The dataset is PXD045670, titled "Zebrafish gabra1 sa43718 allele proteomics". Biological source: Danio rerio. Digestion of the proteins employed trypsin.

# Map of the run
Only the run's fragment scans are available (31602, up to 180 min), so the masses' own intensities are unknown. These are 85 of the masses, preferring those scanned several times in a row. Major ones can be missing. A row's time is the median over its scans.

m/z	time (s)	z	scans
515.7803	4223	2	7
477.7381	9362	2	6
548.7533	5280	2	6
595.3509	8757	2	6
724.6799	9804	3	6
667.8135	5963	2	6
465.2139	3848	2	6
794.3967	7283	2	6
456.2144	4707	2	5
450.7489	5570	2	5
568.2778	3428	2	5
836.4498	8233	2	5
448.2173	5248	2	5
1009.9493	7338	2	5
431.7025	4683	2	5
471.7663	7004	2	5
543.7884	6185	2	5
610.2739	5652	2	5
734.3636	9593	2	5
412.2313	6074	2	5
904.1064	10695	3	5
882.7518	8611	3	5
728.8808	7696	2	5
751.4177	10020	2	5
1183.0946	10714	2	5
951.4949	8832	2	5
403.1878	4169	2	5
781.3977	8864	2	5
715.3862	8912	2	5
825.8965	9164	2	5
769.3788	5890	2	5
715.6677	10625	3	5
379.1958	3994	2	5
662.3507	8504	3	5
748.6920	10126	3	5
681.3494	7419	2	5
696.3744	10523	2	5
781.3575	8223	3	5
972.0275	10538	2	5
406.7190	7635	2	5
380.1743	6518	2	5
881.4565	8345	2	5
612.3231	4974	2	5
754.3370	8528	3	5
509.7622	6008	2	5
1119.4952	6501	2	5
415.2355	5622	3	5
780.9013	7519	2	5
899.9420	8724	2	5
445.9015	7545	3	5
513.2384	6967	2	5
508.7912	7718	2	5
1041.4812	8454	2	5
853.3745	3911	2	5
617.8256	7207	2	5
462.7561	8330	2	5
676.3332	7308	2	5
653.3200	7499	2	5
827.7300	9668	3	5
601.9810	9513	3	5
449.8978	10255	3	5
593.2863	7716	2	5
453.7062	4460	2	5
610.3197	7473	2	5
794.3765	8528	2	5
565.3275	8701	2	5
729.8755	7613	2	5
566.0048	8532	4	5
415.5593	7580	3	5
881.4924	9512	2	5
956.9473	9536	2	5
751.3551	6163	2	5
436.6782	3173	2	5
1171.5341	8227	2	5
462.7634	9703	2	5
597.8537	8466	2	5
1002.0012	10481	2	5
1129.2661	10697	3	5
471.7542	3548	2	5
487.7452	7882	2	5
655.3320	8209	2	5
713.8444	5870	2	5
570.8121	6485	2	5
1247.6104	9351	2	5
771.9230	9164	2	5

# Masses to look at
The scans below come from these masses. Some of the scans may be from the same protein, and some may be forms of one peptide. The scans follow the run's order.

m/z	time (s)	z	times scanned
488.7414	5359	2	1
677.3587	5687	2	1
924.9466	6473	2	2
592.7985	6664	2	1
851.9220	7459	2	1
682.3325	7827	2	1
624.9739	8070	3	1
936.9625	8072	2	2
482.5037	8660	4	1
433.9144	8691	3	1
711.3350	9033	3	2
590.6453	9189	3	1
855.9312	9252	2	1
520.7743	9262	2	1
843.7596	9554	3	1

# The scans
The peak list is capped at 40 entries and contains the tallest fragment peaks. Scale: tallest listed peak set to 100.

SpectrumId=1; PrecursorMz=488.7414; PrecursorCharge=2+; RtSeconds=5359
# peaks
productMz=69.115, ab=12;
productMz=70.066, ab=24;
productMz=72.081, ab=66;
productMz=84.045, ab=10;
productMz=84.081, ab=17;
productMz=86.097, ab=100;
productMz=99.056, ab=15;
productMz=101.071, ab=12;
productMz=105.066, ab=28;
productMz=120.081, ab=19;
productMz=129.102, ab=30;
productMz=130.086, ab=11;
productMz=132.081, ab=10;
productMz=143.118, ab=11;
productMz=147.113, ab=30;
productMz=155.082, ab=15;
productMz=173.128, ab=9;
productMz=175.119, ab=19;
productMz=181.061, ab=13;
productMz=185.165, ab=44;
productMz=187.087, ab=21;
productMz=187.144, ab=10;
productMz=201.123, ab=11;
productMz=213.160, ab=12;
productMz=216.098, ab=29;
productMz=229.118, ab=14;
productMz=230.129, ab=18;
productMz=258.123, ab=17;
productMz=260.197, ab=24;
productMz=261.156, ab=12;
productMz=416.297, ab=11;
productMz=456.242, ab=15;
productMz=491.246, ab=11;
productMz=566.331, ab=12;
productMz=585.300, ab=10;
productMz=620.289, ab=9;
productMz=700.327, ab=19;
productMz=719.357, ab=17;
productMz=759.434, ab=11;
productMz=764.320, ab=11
Sequences that fit:
  AWVESQEK, probability 85%
  something else, probability 15%
Ions assigned: y1 +K (147.113), y4 +SQE (491.246), y5 +E (620.289), y6 +V (719.357), b2 +AW (258.123), y1-H2O (129.102), y1-NH3 (130.086), a2 (230.129), immonium V (72.081), immonium E-H2O (84.045), immonium K-NH3 (84.081), immonium Q (101.071)

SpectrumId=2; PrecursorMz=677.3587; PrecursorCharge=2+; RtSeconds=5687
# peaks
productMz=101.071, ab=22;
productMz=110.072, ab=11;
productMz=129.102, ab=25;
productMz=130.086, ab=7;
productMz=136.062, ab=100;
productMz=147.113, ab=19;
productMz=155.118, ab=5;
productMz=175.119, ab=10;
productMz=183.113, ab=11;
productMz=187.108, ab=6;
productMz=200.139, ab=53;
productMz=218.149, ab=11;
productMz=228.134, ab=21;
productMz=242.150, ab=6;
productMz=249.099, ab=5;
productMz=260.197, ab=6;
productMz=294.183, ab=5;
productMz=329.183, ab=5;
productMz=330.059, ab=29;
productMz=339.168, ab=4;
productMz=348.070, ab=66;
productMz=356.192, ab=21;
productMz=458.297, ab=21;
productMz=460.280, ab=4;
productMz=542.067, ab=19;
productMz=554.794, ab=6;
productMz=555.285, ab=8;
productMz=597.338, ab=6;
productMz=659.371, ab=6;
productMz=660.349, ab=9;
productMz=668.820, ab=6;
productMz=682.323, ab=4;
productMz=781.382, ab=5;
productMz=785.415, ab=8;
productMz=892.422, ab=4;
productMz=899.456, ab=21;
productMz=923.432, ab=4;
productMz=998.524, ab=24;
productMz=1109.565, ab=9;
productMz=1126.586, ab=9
Sequences that fit:
  NLQVNSTHIEAK, probability 99%
Ions assigned: y1 +K (147.113), y2 +A (218.149), y4 +IE (460.280), y5 +H (597.338), y7 +ST (785.415), y8 +N (899.456), y9 +V (998.524), y10 +Q (1126.586), b2 +NL (228.134), b3 +Q (356.192), y1-H2O (129.102), y1-NH3 (130.086), y3-H2O (329.183), y10-NH3 (1109.565), y10-H2O 2+ (554.794), y10-NH3 2+ (555.285), b3-NH3 (339.168), a2 (200.139), immonium Q (101.071), immonium H (110.072)

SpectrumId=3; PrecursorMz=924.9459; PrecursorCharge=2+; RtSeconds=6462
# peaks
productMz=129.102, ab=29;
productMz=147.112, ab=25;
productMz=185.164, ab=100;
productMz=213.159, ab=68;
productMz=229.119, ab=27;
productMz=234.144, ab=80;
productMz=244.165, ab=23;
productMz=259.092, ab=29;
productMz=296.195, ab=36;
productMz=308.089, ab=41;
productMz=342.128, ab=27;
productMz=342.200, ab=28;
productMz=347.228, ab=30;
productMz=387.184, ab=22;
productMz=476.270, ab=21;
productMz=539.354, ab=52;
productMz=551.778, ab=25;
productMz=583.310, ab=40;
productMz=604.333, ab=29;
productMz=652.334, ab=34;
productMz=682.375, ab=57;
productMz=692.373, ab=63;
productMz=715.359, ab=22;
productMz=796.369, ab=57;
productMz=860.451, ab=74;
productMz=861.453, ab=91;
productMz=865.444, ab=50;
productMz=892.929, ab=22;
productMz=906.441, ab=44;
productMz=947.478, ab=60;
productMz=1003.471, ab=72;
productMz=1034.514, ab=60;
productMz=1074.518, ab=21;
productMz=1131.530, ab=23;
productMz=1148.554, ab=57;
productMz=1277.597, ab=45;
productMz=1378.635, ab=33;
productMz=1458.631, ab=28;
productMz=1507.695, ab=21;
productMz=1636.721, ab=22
Sequences that fit:
  LVEETENSSGAQQEISK, probability 99%
Ions assigned: y1 +K (147.112), y2 +S (234.144), y3 +I (347.228), y4 +E (476.270), y5 +Q (604.333), y8 +GAQ (860.451), y9 +S (947.478), y10 +S (1034.514), y11 +N (1148.554), y12 +E (1277.597), y13 +T (1378.635), y14 +E (1507.695), y15 +E (1636.721), b2 +LV (213.159), b3 +E (342.200), y1-H2O (129.102), y6-NH3 (715.359), y11-NH3 (1131.530), a2 (185.164), internal VE (229.119), internal EE (259.092)

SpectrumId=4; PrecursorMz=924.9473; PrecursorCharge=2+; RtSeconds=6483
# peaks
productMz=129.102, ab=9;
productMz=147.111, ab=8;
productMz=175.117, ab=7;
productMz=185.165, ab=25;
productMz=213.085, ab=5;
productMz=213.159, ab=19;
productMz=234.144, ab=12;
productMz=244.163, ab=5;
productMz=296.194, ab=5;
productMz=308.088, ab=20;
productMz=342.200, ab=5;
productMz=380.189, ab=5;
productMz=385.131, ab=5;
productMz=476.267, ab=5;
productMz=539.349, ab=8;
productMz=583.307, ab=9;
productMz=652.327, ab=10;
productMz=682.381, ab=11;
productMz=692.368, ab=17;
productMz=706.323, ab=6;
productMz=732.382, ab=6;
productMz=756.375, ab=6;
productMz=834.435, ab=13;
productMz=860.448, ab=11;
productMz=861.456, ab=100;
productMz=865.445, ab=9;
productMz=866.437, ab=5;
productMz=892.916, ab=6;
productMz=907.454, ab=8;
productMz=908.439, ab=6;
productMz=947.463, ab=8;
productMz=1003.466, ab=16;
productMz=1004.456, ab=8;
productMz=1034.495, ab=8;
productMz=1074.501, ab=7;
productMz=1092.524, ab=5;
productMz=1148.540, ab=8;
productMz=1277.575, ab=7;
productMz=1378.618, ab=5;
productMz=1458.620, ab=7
Same precursor as scan 3 and at about the same time. The peaks in common include scan 3's y2, y4, y8, y9, y10, y11, y12 and y13.
Sequences that fit:
  LVEETENSSGAQQEISK, probability 99%
Ions assigned: y1 +K (147.111), y2 +S (234.144), y4 +EI (476.267), y6 +QQ (732.382), y8 +GA (860.448), y9 +S (947.463), y10 +S (1034.495), y11 +N (1148.540), y12 +E (1277.575), y13 +T (1378.618), b2 +LV (213.159), b3 +E (342.200), y1-H2O (129.102), a2 (185.165)

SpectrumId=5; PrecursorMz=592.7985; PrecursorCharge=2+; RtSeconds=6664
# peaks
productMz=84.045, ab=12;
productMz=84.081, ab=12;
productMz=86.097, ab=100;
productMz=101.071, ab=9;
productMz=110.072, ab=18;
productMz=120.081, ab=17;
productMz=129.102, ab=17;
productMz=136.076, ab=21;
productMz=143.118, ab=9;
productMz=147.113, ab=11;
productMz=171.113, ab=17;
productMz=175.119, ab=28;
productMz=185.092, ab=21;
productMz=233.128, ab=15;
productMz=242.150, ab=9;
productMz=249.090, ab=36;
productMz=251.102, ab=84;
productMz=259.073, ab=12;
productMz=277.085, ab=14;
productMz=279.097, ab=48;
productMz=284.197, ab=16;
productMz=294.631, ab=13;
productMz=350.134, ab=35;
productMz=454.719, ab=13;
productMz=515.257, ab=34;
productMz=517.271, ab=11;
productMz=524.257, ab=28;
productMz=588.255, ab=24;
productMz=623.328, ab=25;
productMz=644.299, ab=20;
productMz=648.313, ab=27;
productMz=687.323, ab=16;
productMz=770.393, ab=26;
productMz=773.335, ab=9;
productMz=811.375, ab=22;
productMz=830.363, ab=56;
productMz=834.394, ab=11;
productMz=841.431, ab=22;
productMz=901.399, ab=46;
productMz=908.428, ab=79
Sequences that fit:
  LGLAGEEPNER, probability 99%
Ions assigned: y1 +R (175.119), y4 +PNE (515.257), y5 +E (644.299), y6 +E (773.335), y7 +G (830.363), y8 +A (901.399), b2 +LG (171.113), b3 +L (284.197), a2 (143.118), internal GLA (242.150), immonium E-H2O (84.045), immonium L/I (86.097)
Probable second peptide in the scan: DYAFVHM(ox)ER, charge 2, m/z 592.26; its peaks: b2 (279.097), b3 (350.134), y4 (588.255), y5 (687.323), y6 (834.394)

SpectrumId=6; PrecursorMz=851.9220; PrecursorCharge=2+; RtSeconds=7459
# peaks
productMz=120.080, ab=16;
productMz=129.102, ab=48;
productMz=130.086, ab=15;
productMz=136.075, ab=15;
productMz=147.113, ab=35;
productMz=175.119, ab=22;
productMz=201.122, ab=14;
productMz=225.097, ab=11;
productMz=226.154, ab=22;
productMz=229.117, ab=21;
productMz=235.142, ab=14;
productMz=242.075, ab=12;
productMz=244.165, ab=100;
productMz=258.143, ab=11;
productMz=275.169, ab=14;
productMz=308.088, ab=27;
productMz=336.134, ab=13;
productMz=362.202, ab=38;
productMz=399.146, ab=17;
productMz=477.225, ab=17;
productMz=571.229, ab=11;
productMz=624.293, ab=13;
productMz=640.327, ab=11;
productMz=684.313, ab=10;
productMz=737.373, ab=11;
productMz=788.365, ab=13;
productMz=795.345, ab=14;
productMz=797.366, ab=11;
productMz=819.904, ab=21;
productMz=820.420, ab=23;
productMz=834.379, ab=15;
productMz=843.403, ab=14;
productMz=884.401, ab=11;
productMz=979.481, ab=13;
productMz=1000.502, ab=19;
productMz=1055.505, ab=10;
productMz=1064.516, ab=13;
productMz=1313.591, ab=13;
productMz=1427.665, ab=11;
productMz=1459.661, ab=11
Sequences that fit:
  LDSVSHSASIM(ox)DSLPK, probability 90%
Ions assigned: y1 +K (147.113), y2 +P (244.165), y10 (1064.516), b2 +LD (229.117), b8 (797.366), b9 +S (884.401), b14 (1459.661), y1-H2O (129.102), y1-NH3 (130.086), y2-H2O (226.154), b10-H2O (979.481), a2 (201.122), parent-NH3 2+ (843.403)

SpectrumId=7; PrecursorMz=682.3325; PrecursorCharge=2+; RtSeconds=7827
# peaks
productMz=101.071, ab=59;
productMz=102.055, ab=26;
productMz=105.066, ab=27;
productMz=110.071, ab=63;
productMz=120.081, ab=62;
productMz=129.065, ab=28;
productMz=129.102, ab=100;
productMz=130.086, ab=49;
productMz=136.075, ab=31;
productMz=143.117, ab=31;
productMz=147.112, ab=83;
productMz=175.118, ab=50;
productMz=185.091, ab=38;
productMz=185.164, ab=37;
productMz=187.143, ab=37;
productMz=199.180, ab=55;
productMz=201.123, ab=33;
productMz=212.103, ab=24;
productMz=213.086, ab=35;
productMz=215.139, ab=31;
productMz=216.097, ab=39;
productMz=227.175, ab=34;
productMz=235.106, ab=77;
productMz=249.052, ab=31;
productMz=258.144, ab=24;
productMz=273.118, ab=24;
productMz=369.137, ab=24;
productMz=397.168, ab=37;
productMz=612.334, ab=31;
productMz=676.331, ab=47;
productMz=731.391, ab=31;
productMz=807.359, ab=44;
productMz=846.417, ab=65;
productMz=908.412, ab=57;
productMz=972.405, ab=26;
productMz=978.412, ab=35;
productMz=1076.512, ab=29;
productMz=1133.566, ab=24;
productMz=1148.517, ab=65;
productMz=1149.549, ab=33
Sequences that fit:
  ETSSLDLNEVEK, probability 90%
Ions assigned: y1 +K (147.112), y6 (731.391), y7 +D (846.417), y10 +SSL (1133.566), y1-H2O (129.102), y1-NH3 (130.086), y2-H2O (258.144), b2-H2O (213.086), b9-NH3 (972.405), a1 (102.055)

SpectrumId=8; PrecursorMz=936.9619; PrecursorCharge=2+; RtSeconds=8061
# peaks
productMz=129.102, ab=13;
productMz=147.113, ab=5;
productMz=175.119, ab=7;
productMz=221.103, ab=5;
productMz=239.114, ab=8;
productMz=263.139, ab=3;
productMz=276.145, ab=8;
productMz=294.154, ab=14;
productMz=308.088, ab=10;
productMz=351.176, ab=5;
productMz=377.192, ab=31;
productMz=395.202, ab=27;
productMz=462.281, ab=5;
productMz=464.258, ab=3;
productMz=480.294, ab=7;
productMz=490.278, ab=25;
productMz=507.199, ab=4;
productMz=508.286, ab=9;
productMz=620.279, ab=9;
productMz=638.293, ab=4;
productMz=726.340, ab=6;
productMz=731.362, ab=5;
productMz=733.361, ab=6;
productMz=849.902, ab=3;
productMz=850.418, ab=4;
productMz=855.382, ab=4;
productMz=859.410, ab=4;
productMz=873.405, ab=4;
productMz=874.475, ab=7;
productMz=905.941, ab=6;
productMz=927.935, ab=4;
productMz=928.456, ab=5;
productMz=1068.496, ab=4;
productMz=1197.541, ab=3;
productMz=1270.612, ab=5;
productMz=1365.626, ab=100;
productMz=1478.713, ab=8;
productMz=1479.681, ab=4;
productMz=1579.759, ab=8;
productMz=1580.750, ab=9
Sequences that fit:
  GVHTIPAENVESSFTER, probability 99%
Ions assigned: y1 +R (175.119), y6 (726.340), y7 +E (855.382), y9 +NV (1068.496), y10 +E (1197.541), y12 +PA (1365.626), y13 +I (1478.713), y14 +T (1579.759), b3 +GVH (294.154), b4 +T (395.202), b5 +I (508.286), b16 2+ (849.902), b3-H2O (276.145), b4-H2O (377.192), b5-H2O (490.278), a2 (129.102), a5 (480.294), internal HT-H2O (221.103), internal HT (239.114), y14 M+1 (1580.750)

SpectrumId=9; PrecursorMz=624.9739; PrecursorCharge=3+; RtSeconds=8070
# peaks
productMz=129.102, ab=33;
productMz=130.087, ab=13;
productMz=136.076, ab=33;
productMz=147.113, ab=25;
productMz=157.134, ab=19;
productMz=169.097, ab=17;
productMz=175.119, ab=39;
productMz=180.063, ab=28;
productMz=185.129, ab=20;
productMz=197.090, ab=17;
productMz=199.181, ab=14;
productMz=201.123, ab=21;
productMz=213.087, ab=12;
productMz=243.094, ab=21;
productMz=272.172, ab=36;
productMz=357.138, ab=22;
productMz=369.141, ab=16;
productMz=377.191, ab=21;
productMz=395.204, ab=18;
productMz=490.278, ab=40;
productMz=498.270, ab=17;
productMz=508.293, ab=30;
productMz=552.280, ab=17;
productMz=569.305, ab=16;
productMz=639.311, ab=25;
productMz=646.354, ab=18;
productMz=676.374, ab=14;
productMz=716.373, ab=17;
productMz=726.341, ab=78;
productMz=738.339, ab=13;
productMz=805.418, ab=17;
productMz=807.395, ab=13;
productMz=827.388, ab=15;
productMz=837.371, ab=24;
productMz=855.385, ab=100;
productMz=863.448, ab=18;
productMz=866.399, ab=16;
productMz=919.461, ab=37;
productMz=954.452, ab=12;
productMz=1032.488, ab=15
The same neutral mass as scan 8, in a different charge state and at about the same time. The peaks in common include scan 8's b4, b5, y1, y6 and y7.
Sequences that fit:
  GVHTIPAENVESSFTER, probability 99%
Ions assigned: y1 +R (175.119), y4 +FTE (552.280), y5 +S (639.311), y6 +S (726.341), y7 +E (855.385), y8 +V (954.452), b4 (395.204), b5 +I (508.293), b7 +PA (676.374), b8 +E (805.418), b9 +N (919.461), y7-H2O (837.371), b4-H2O (377.191), b5-H2O (490.278), a2 (129.102), internal PA (169.097)

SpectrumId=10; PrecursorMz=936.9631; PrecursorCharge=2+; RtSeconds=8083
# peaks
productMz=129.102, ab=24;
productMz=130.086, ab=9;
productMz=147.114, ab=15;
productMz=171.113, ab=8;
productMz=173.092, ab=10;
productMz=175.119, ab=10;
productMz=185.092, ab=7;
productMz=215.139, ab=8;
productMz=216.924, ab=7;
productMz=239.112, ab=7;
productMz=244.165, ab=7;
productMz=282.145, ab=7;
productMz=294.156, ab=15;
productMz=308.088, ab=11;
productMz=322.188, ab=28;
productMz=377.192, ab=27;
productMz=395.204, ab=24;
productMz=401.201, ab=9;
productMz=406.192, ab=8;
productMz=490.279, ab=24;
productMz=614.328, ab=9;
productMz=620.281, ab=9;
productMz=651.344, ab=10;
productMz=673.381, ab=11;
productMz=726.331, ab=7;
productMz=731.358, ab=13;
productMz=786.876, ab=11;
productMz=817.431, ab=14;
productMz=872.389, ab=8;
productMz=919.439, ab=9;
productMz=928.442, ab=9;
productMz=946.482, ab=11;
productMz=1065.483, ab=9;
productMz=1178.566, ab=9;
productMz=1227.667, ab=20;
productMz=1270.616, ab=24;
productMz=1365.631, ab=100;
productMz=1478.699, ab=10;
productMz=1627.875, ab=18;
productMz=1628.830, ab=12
Same precursor as scan 8 and at about the same time. The peaks in common include that scan's b3, b4, y1, y6, y12 and y13.
Sequences that fit:
  GVHTIPAENVESSFTER, probability 90%
Ions assigned: y1 +R (175.119), y6 (726.331), y12 (1365.631), y13 +I (1478.699), b3 +GVH (294.156), b4 +T (395.204), y13-NH3 2+ (731.358), b4-H2O (377.192), b5-H2O (490.279), a2 (129.102), parent-NH3 2+ (928.442), internal TI (215.139), internal HT (239.112)

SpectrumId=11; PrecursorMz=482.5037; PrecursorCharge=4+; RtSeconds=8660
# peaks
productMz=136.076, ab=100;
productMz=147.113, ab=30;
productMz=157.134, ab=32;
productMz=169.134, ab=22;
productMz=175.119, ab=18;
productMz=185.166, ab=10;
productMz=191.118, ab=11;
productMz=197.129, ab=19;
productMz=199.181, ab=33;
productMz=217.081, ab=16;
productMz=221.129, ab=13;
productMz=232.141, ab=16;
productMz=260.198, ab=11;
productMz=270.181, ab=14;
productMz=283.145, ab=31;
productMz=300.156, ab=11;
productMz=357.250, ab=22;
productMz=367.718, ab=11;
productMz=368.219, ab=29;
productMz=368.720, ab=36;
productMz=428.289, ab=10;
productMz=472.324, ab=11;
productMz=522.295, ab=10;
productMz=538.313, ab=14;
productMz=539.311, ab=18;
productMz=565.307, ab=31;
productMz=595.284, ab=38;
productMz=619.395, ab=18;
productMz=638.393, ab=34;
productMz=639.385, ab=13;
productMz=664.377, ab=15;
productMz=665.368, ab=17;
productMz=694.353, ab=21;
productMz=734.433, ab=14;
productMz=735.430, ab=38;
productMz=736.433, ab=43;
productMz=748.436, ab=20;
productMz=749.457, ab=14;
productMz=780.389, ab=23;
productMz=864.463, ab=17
Sequences that fit:
  YFNPYQEHVALHAPLK, probability 90%
Ions assigned: y1 +K (147.113), y2 +L (260.198), y3 +P (357.250), y4 +A (428.289), y7 +ALH (749.457), a2 (283.145), immonium Y (136.076)

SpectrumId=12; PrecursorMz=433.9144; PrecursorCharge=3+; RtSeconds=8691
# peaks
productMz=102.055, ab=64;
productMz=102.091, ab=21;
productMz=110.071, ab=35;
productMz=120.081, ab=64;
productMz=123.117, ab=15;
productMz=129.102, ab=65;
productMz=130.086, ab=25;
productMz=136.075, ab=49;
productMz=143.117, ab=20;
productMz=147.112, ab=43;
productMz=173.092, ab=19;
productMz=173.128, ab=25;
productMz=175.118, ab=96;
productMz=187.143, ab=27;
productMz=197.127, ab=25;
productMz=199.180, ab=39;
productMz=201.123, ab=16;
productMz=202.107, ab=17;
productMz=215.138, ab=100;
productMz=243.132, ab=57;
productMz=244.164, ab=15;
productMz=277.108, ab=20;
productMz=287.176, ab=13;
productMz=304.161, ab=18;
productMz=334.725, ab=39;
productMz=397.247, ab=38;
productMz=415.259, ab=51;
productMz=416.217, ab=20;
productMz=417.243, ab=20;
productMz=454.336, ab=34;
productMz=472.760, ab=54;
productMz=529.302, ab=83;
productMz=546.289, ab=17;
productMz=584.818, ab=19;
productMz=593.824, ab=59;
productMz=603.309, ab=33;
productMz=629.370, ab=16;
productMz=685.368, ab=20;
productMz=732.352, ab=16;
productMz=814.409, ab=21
Sequences that fit:
  IELLEEELRR, probability 99%
Ions assigned: y1 +R (175.118), y4 2+ +ELR (287.176), y6 2+ +EE (416.217), y7 2+ +L (472.760), y8 2+ +L (529.302), y9 2+ +E (593.824), b2 +IE (243.132), y5-NH3 (685.368), y6-NH3 (814.409), y9-H2O 2+ (584.818), a2 (215.138), immonium E (102.055)
Probable second peptide in the scan: KLVILEGELER, charge 3, m/z 433.59; its peaks: y2 (304.161), y3 (417.243), b4 (454.336), y4 (546.289), y5 (603.309), y6 (732.352)

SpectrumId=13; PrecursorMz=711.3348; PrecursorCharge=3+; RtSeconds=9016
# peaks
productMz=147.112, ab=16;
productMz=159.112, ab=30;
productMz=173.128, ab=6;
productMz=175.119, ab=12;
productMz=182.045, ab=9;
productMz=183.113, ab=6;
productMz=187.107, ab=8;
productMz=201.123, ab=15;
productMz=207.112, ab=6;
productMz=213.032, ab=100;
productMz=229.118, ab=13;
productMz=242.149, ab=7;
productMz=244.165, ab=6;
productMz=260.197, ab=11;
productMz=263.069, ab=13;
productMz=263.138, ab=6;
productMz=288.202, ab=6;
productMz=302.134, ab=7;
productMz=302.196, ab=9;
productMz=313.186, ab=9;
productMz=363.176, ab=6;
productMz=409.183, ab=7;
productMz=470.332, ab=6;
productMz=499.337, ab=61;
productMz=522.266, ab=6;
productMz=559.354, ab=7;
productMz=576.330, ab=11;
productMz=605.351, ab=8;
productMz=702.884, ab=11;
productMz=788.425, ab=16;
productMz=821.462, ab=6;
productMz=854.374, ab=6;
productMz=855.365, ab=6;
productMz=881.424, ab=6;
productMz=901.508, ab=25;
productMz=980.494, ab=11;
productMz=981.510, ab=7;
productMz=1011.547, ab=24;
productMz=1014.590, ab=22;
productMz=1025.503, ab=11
Sequences that fit:
  SVDM(ox)LSDM(ox)LQEHDEPILK, probability 90%
Ions assigned: y1 +K (147.112), y2 +L (260.197), y4 +PI (470.332), y8 (980.494), b2 +SV (187.107), b3 +D (302.134), a2 (159.112)

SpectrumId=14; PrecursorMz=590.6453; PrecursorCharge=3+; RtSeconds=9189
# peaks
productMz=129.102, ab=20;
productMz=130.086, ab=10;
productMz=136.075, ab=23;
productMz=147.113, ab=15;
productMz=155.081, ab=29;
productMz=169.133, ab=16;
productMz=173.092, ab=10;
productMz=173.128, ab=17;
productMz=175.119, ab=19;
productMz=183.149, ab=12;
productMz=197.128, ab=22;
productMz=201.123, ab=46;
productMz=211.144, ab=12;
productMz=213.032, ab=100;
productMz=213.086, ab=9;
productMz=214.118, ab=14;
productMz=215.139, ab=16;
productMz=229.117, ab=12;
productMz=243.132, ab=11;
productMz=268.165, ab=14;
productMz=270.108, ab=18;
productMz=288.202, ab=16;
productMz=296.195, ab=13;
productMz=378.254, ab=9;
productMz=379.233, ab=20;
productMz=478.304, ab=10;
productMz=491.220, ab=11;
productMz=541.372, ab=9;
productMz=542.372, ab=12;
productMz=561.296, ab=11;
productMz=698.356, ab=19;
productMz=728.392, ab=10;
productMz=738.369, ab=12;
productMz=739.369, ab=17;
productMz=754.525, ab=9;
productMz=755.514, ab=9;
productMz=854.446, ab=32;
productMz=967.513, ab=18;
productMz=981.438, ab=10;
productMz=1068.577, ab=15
Sequences that fit:
  ATDPGLFTIGVHSGEIR, probability 99%
Ions assigned: y1 +R (175.119), y2 +I (288.202), y5 +SGE (561.296), y6 +H (698.356), y8 +GV (854.446), y10 +TI (1068.577), b2 +AT (173.092), b2-H2O (155.081), b3-H2O (270.108), internal PGL (268.165)

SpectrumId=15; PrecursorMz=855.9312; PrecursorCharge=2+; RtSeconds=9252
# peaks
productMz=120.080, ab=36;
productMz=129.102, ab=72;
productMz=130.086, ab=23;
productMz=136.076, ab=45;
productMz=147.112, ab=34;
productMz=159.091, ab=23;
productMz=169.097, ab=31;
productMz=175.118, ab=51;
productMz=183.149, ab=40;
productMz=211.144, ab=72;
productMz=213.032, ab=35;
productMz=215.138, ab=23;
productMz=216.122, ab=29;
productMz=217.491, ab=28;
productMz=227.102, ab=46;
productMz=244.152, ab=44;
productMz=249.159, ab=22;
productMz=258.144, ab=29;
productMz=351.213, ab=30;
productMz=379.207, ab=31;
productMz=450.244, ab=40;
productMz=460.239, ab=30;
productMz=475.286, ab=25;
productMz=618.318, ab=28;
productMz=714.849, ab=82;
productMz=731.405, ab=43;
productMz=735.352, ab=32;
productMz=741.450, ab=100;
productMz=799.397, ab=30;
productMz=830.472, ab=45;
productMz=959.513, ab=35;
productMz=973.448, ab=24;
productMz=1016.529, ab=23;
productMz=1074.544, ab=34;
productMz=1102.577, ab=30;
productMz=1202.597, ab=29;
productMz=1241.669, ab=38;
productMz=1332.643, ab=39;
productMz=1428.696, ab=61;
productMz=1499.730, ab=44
Sequences that fit:
  AGLHALDQEWDSLQK, probability 90%
Ions assigned: y1 +K (147.112), y4 +SLQ (475.286), y11 (1332.643), y12 2+ +H (735.352), b4 (379.207), b5 +A (450.244), y1-H2O (129.102), y1-NH3 (130.086), y2-NH3 (258.144), a4 (351.213), immonium W (159.091)
Probable second peptide in the scan: IPAPEQDEVLQSIDR, charge 2, m/z 855.44; its peaks: y1 (175.118), b2 (211.144), y5 (618.318), y6 (731.405), y7 (830.472), y8 (959.513), y9 (1074.544), y10 (1202.597), y12 (1428.696), y13 (1499.730)

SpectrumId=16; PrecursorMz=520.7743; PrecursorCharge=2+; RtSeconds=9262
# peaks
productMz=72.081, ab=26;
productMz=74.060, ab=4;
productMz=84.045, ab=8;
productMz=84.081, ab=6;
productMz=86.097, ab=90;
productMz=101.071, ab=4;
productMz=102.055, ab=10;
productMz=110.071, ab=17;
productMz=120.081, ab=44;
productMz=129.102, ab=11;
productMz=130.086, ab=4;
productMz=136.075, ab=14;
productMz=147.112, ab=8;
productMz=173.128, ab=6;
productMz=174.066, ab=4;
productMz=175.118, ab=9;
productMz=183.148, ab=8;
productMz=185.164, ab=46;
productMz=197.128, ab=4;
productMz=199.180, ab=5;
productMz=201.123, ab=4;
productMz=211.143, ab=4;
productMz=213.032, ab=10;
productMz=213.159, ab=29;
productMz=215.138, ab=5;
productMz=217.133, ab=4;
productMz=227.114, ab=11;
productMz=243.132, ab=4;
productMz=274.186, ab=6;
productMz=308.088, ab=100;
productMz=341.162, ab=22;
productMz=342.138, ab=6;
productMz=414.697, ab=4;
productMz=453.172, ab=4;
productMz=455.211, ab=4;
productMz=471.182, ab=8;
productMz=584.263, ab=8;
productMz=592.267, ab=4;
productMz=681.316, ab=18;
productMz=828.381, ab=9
Sequences that fit:
  LVFPIEDHA, probability 99%
Ions assigned: y2 +HA (227.114), y3 +D (342.138), y4 +E (471.182), y5 +I (584.263), y6 +P (681.316), y6 2+ (341.162), y7 +F (828.381), y7 2+ (414.697), b2 +LV (213.159), y4-H2O (453.172), a2 (185.164), internal PI-CO (183.148), internal PI (211.143), internal IE-CO (215.138), internal IE (243.132), internal PIED (455.211), internal PIEDH (592.267), immonium V (72.081), immonium E-H2O (84.045), immonium L/I (86.097), immonium E (102.055), immonium H (110.071), immonium F (120.081)

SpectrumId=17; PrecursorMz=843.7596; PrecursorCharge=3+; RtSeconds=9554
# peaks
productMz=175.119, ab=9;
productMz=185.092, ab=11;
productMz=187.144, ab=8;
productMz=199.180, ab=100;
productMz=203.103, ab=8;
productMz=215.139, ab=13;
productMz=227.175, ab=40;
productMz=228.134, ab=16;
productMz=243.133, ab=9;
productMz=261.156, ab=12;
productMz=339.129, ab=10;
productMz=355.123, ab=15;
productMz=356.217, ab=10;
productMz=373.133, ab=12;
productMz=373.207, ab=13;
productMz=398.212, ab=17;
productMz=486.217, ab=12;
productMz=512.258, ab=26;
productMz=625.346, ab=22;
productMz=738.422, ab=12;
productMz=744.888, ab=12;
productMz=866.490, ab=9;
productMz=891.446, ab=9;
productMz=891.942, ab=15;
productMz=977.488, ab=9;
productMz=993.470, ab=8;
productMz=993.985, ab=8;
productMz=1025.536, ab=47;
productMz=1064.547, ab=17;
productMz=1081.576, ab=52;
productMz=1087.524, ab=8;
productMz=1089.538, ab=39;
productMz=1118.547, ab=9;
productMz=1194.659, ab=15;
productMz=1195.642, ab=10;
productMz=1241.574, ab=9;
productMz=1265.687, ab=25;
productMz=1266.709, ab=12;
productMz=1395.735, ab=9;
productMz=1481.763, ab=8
Sequences that fit:
  LIETSGFGENSEAISQQILNHNK, probability 99%
Ions assigned: y2 +NK (261.156), y3 +H (398.212), y4 +N (512.258), y5 +L (625.346), y6 +I (738.422), y7 +Q (866.490), y9 +SQ (1081.576), y10 +I (1194.659), y11 +A (1265.687), y13 +SE (1481.763), y16 2+ +GEN (891.446), y18 2+ +GF (993.470), y20 2+ +TS (1087.524), b2 +LI (227.175), b3 +E (356.217), y9-NH3 (1064.547), a2 (199.180), internal IE-CO (215.139), internal LN (228.134), internal IE (243.133), y16 2+ M+1 (891.942)

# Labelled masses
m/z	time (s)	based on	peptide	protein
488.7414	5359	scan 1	AWVESQEK	cacybp
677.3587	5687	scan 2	NLQVNSTHIEAK	nap1l4b
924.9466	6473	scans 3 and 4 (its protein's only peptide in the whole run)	LVEETENSSGAQQEISK	nsrp1 (rests on one peptide)
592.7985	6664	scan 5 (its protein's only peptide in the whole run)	LGLAGEEPNER	scaf4a (rests on one peptide)
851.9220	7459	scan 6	LDSVSHSASIM(ox)DSLPK	nap1l4b
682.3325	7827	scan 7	ETSSLDLNEVEK	dspa
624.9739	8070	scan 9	GVHTIPAENVESSFTER	cacybp
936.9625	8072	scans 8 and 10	GVHTIPAENVESSFTER	cacybp
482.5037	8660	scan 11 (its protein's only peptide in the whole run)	YFNPYQEHVALHAPLK	znf618 (rests on one peptide)
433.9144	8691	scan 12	IELLEEELRR	dspa
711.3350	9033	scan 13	SVDM(ox)LSDM(ox)LQEHDEPILK	nap1l4b
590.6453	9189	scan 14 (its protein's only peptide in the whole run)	ATDPGLFTIGVHSGEIR	pcdh2g13 (rests on one peptide)
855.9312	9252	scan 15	AGLHALDQEWDSLQK	dspa
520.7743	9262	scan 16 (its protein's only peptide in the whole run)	LVFPIEDHA	slc9a7 (rests on one peptide)
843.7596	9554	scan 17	LIETSGFGENSEAISQQILNHNK	dspa

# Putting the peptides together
- Scans 1, 8, 9 and 10: 2 peptides of Calcyclin-binding protein (cacybp, Q6NYG2). These scans cover residues 94-110 and 211-218 of its 227 residues.
- Scans 2, 6 and 13: 3 peptides of Nucleosome assembly protein 1-like 4b isoform X1 (nap1l4b, A0AC58FZ21). These scans cover residues 44-59, 70-81 and 166-183 of its 382 residues.
- Scans 7, 12, 15 and 17: 4 peptides of Desmoplakin-A (dspa, A0A8M2BID5). These scans cover residues 212-234, 259-273, 833-844 and 1072-1081 of its 2059 residues.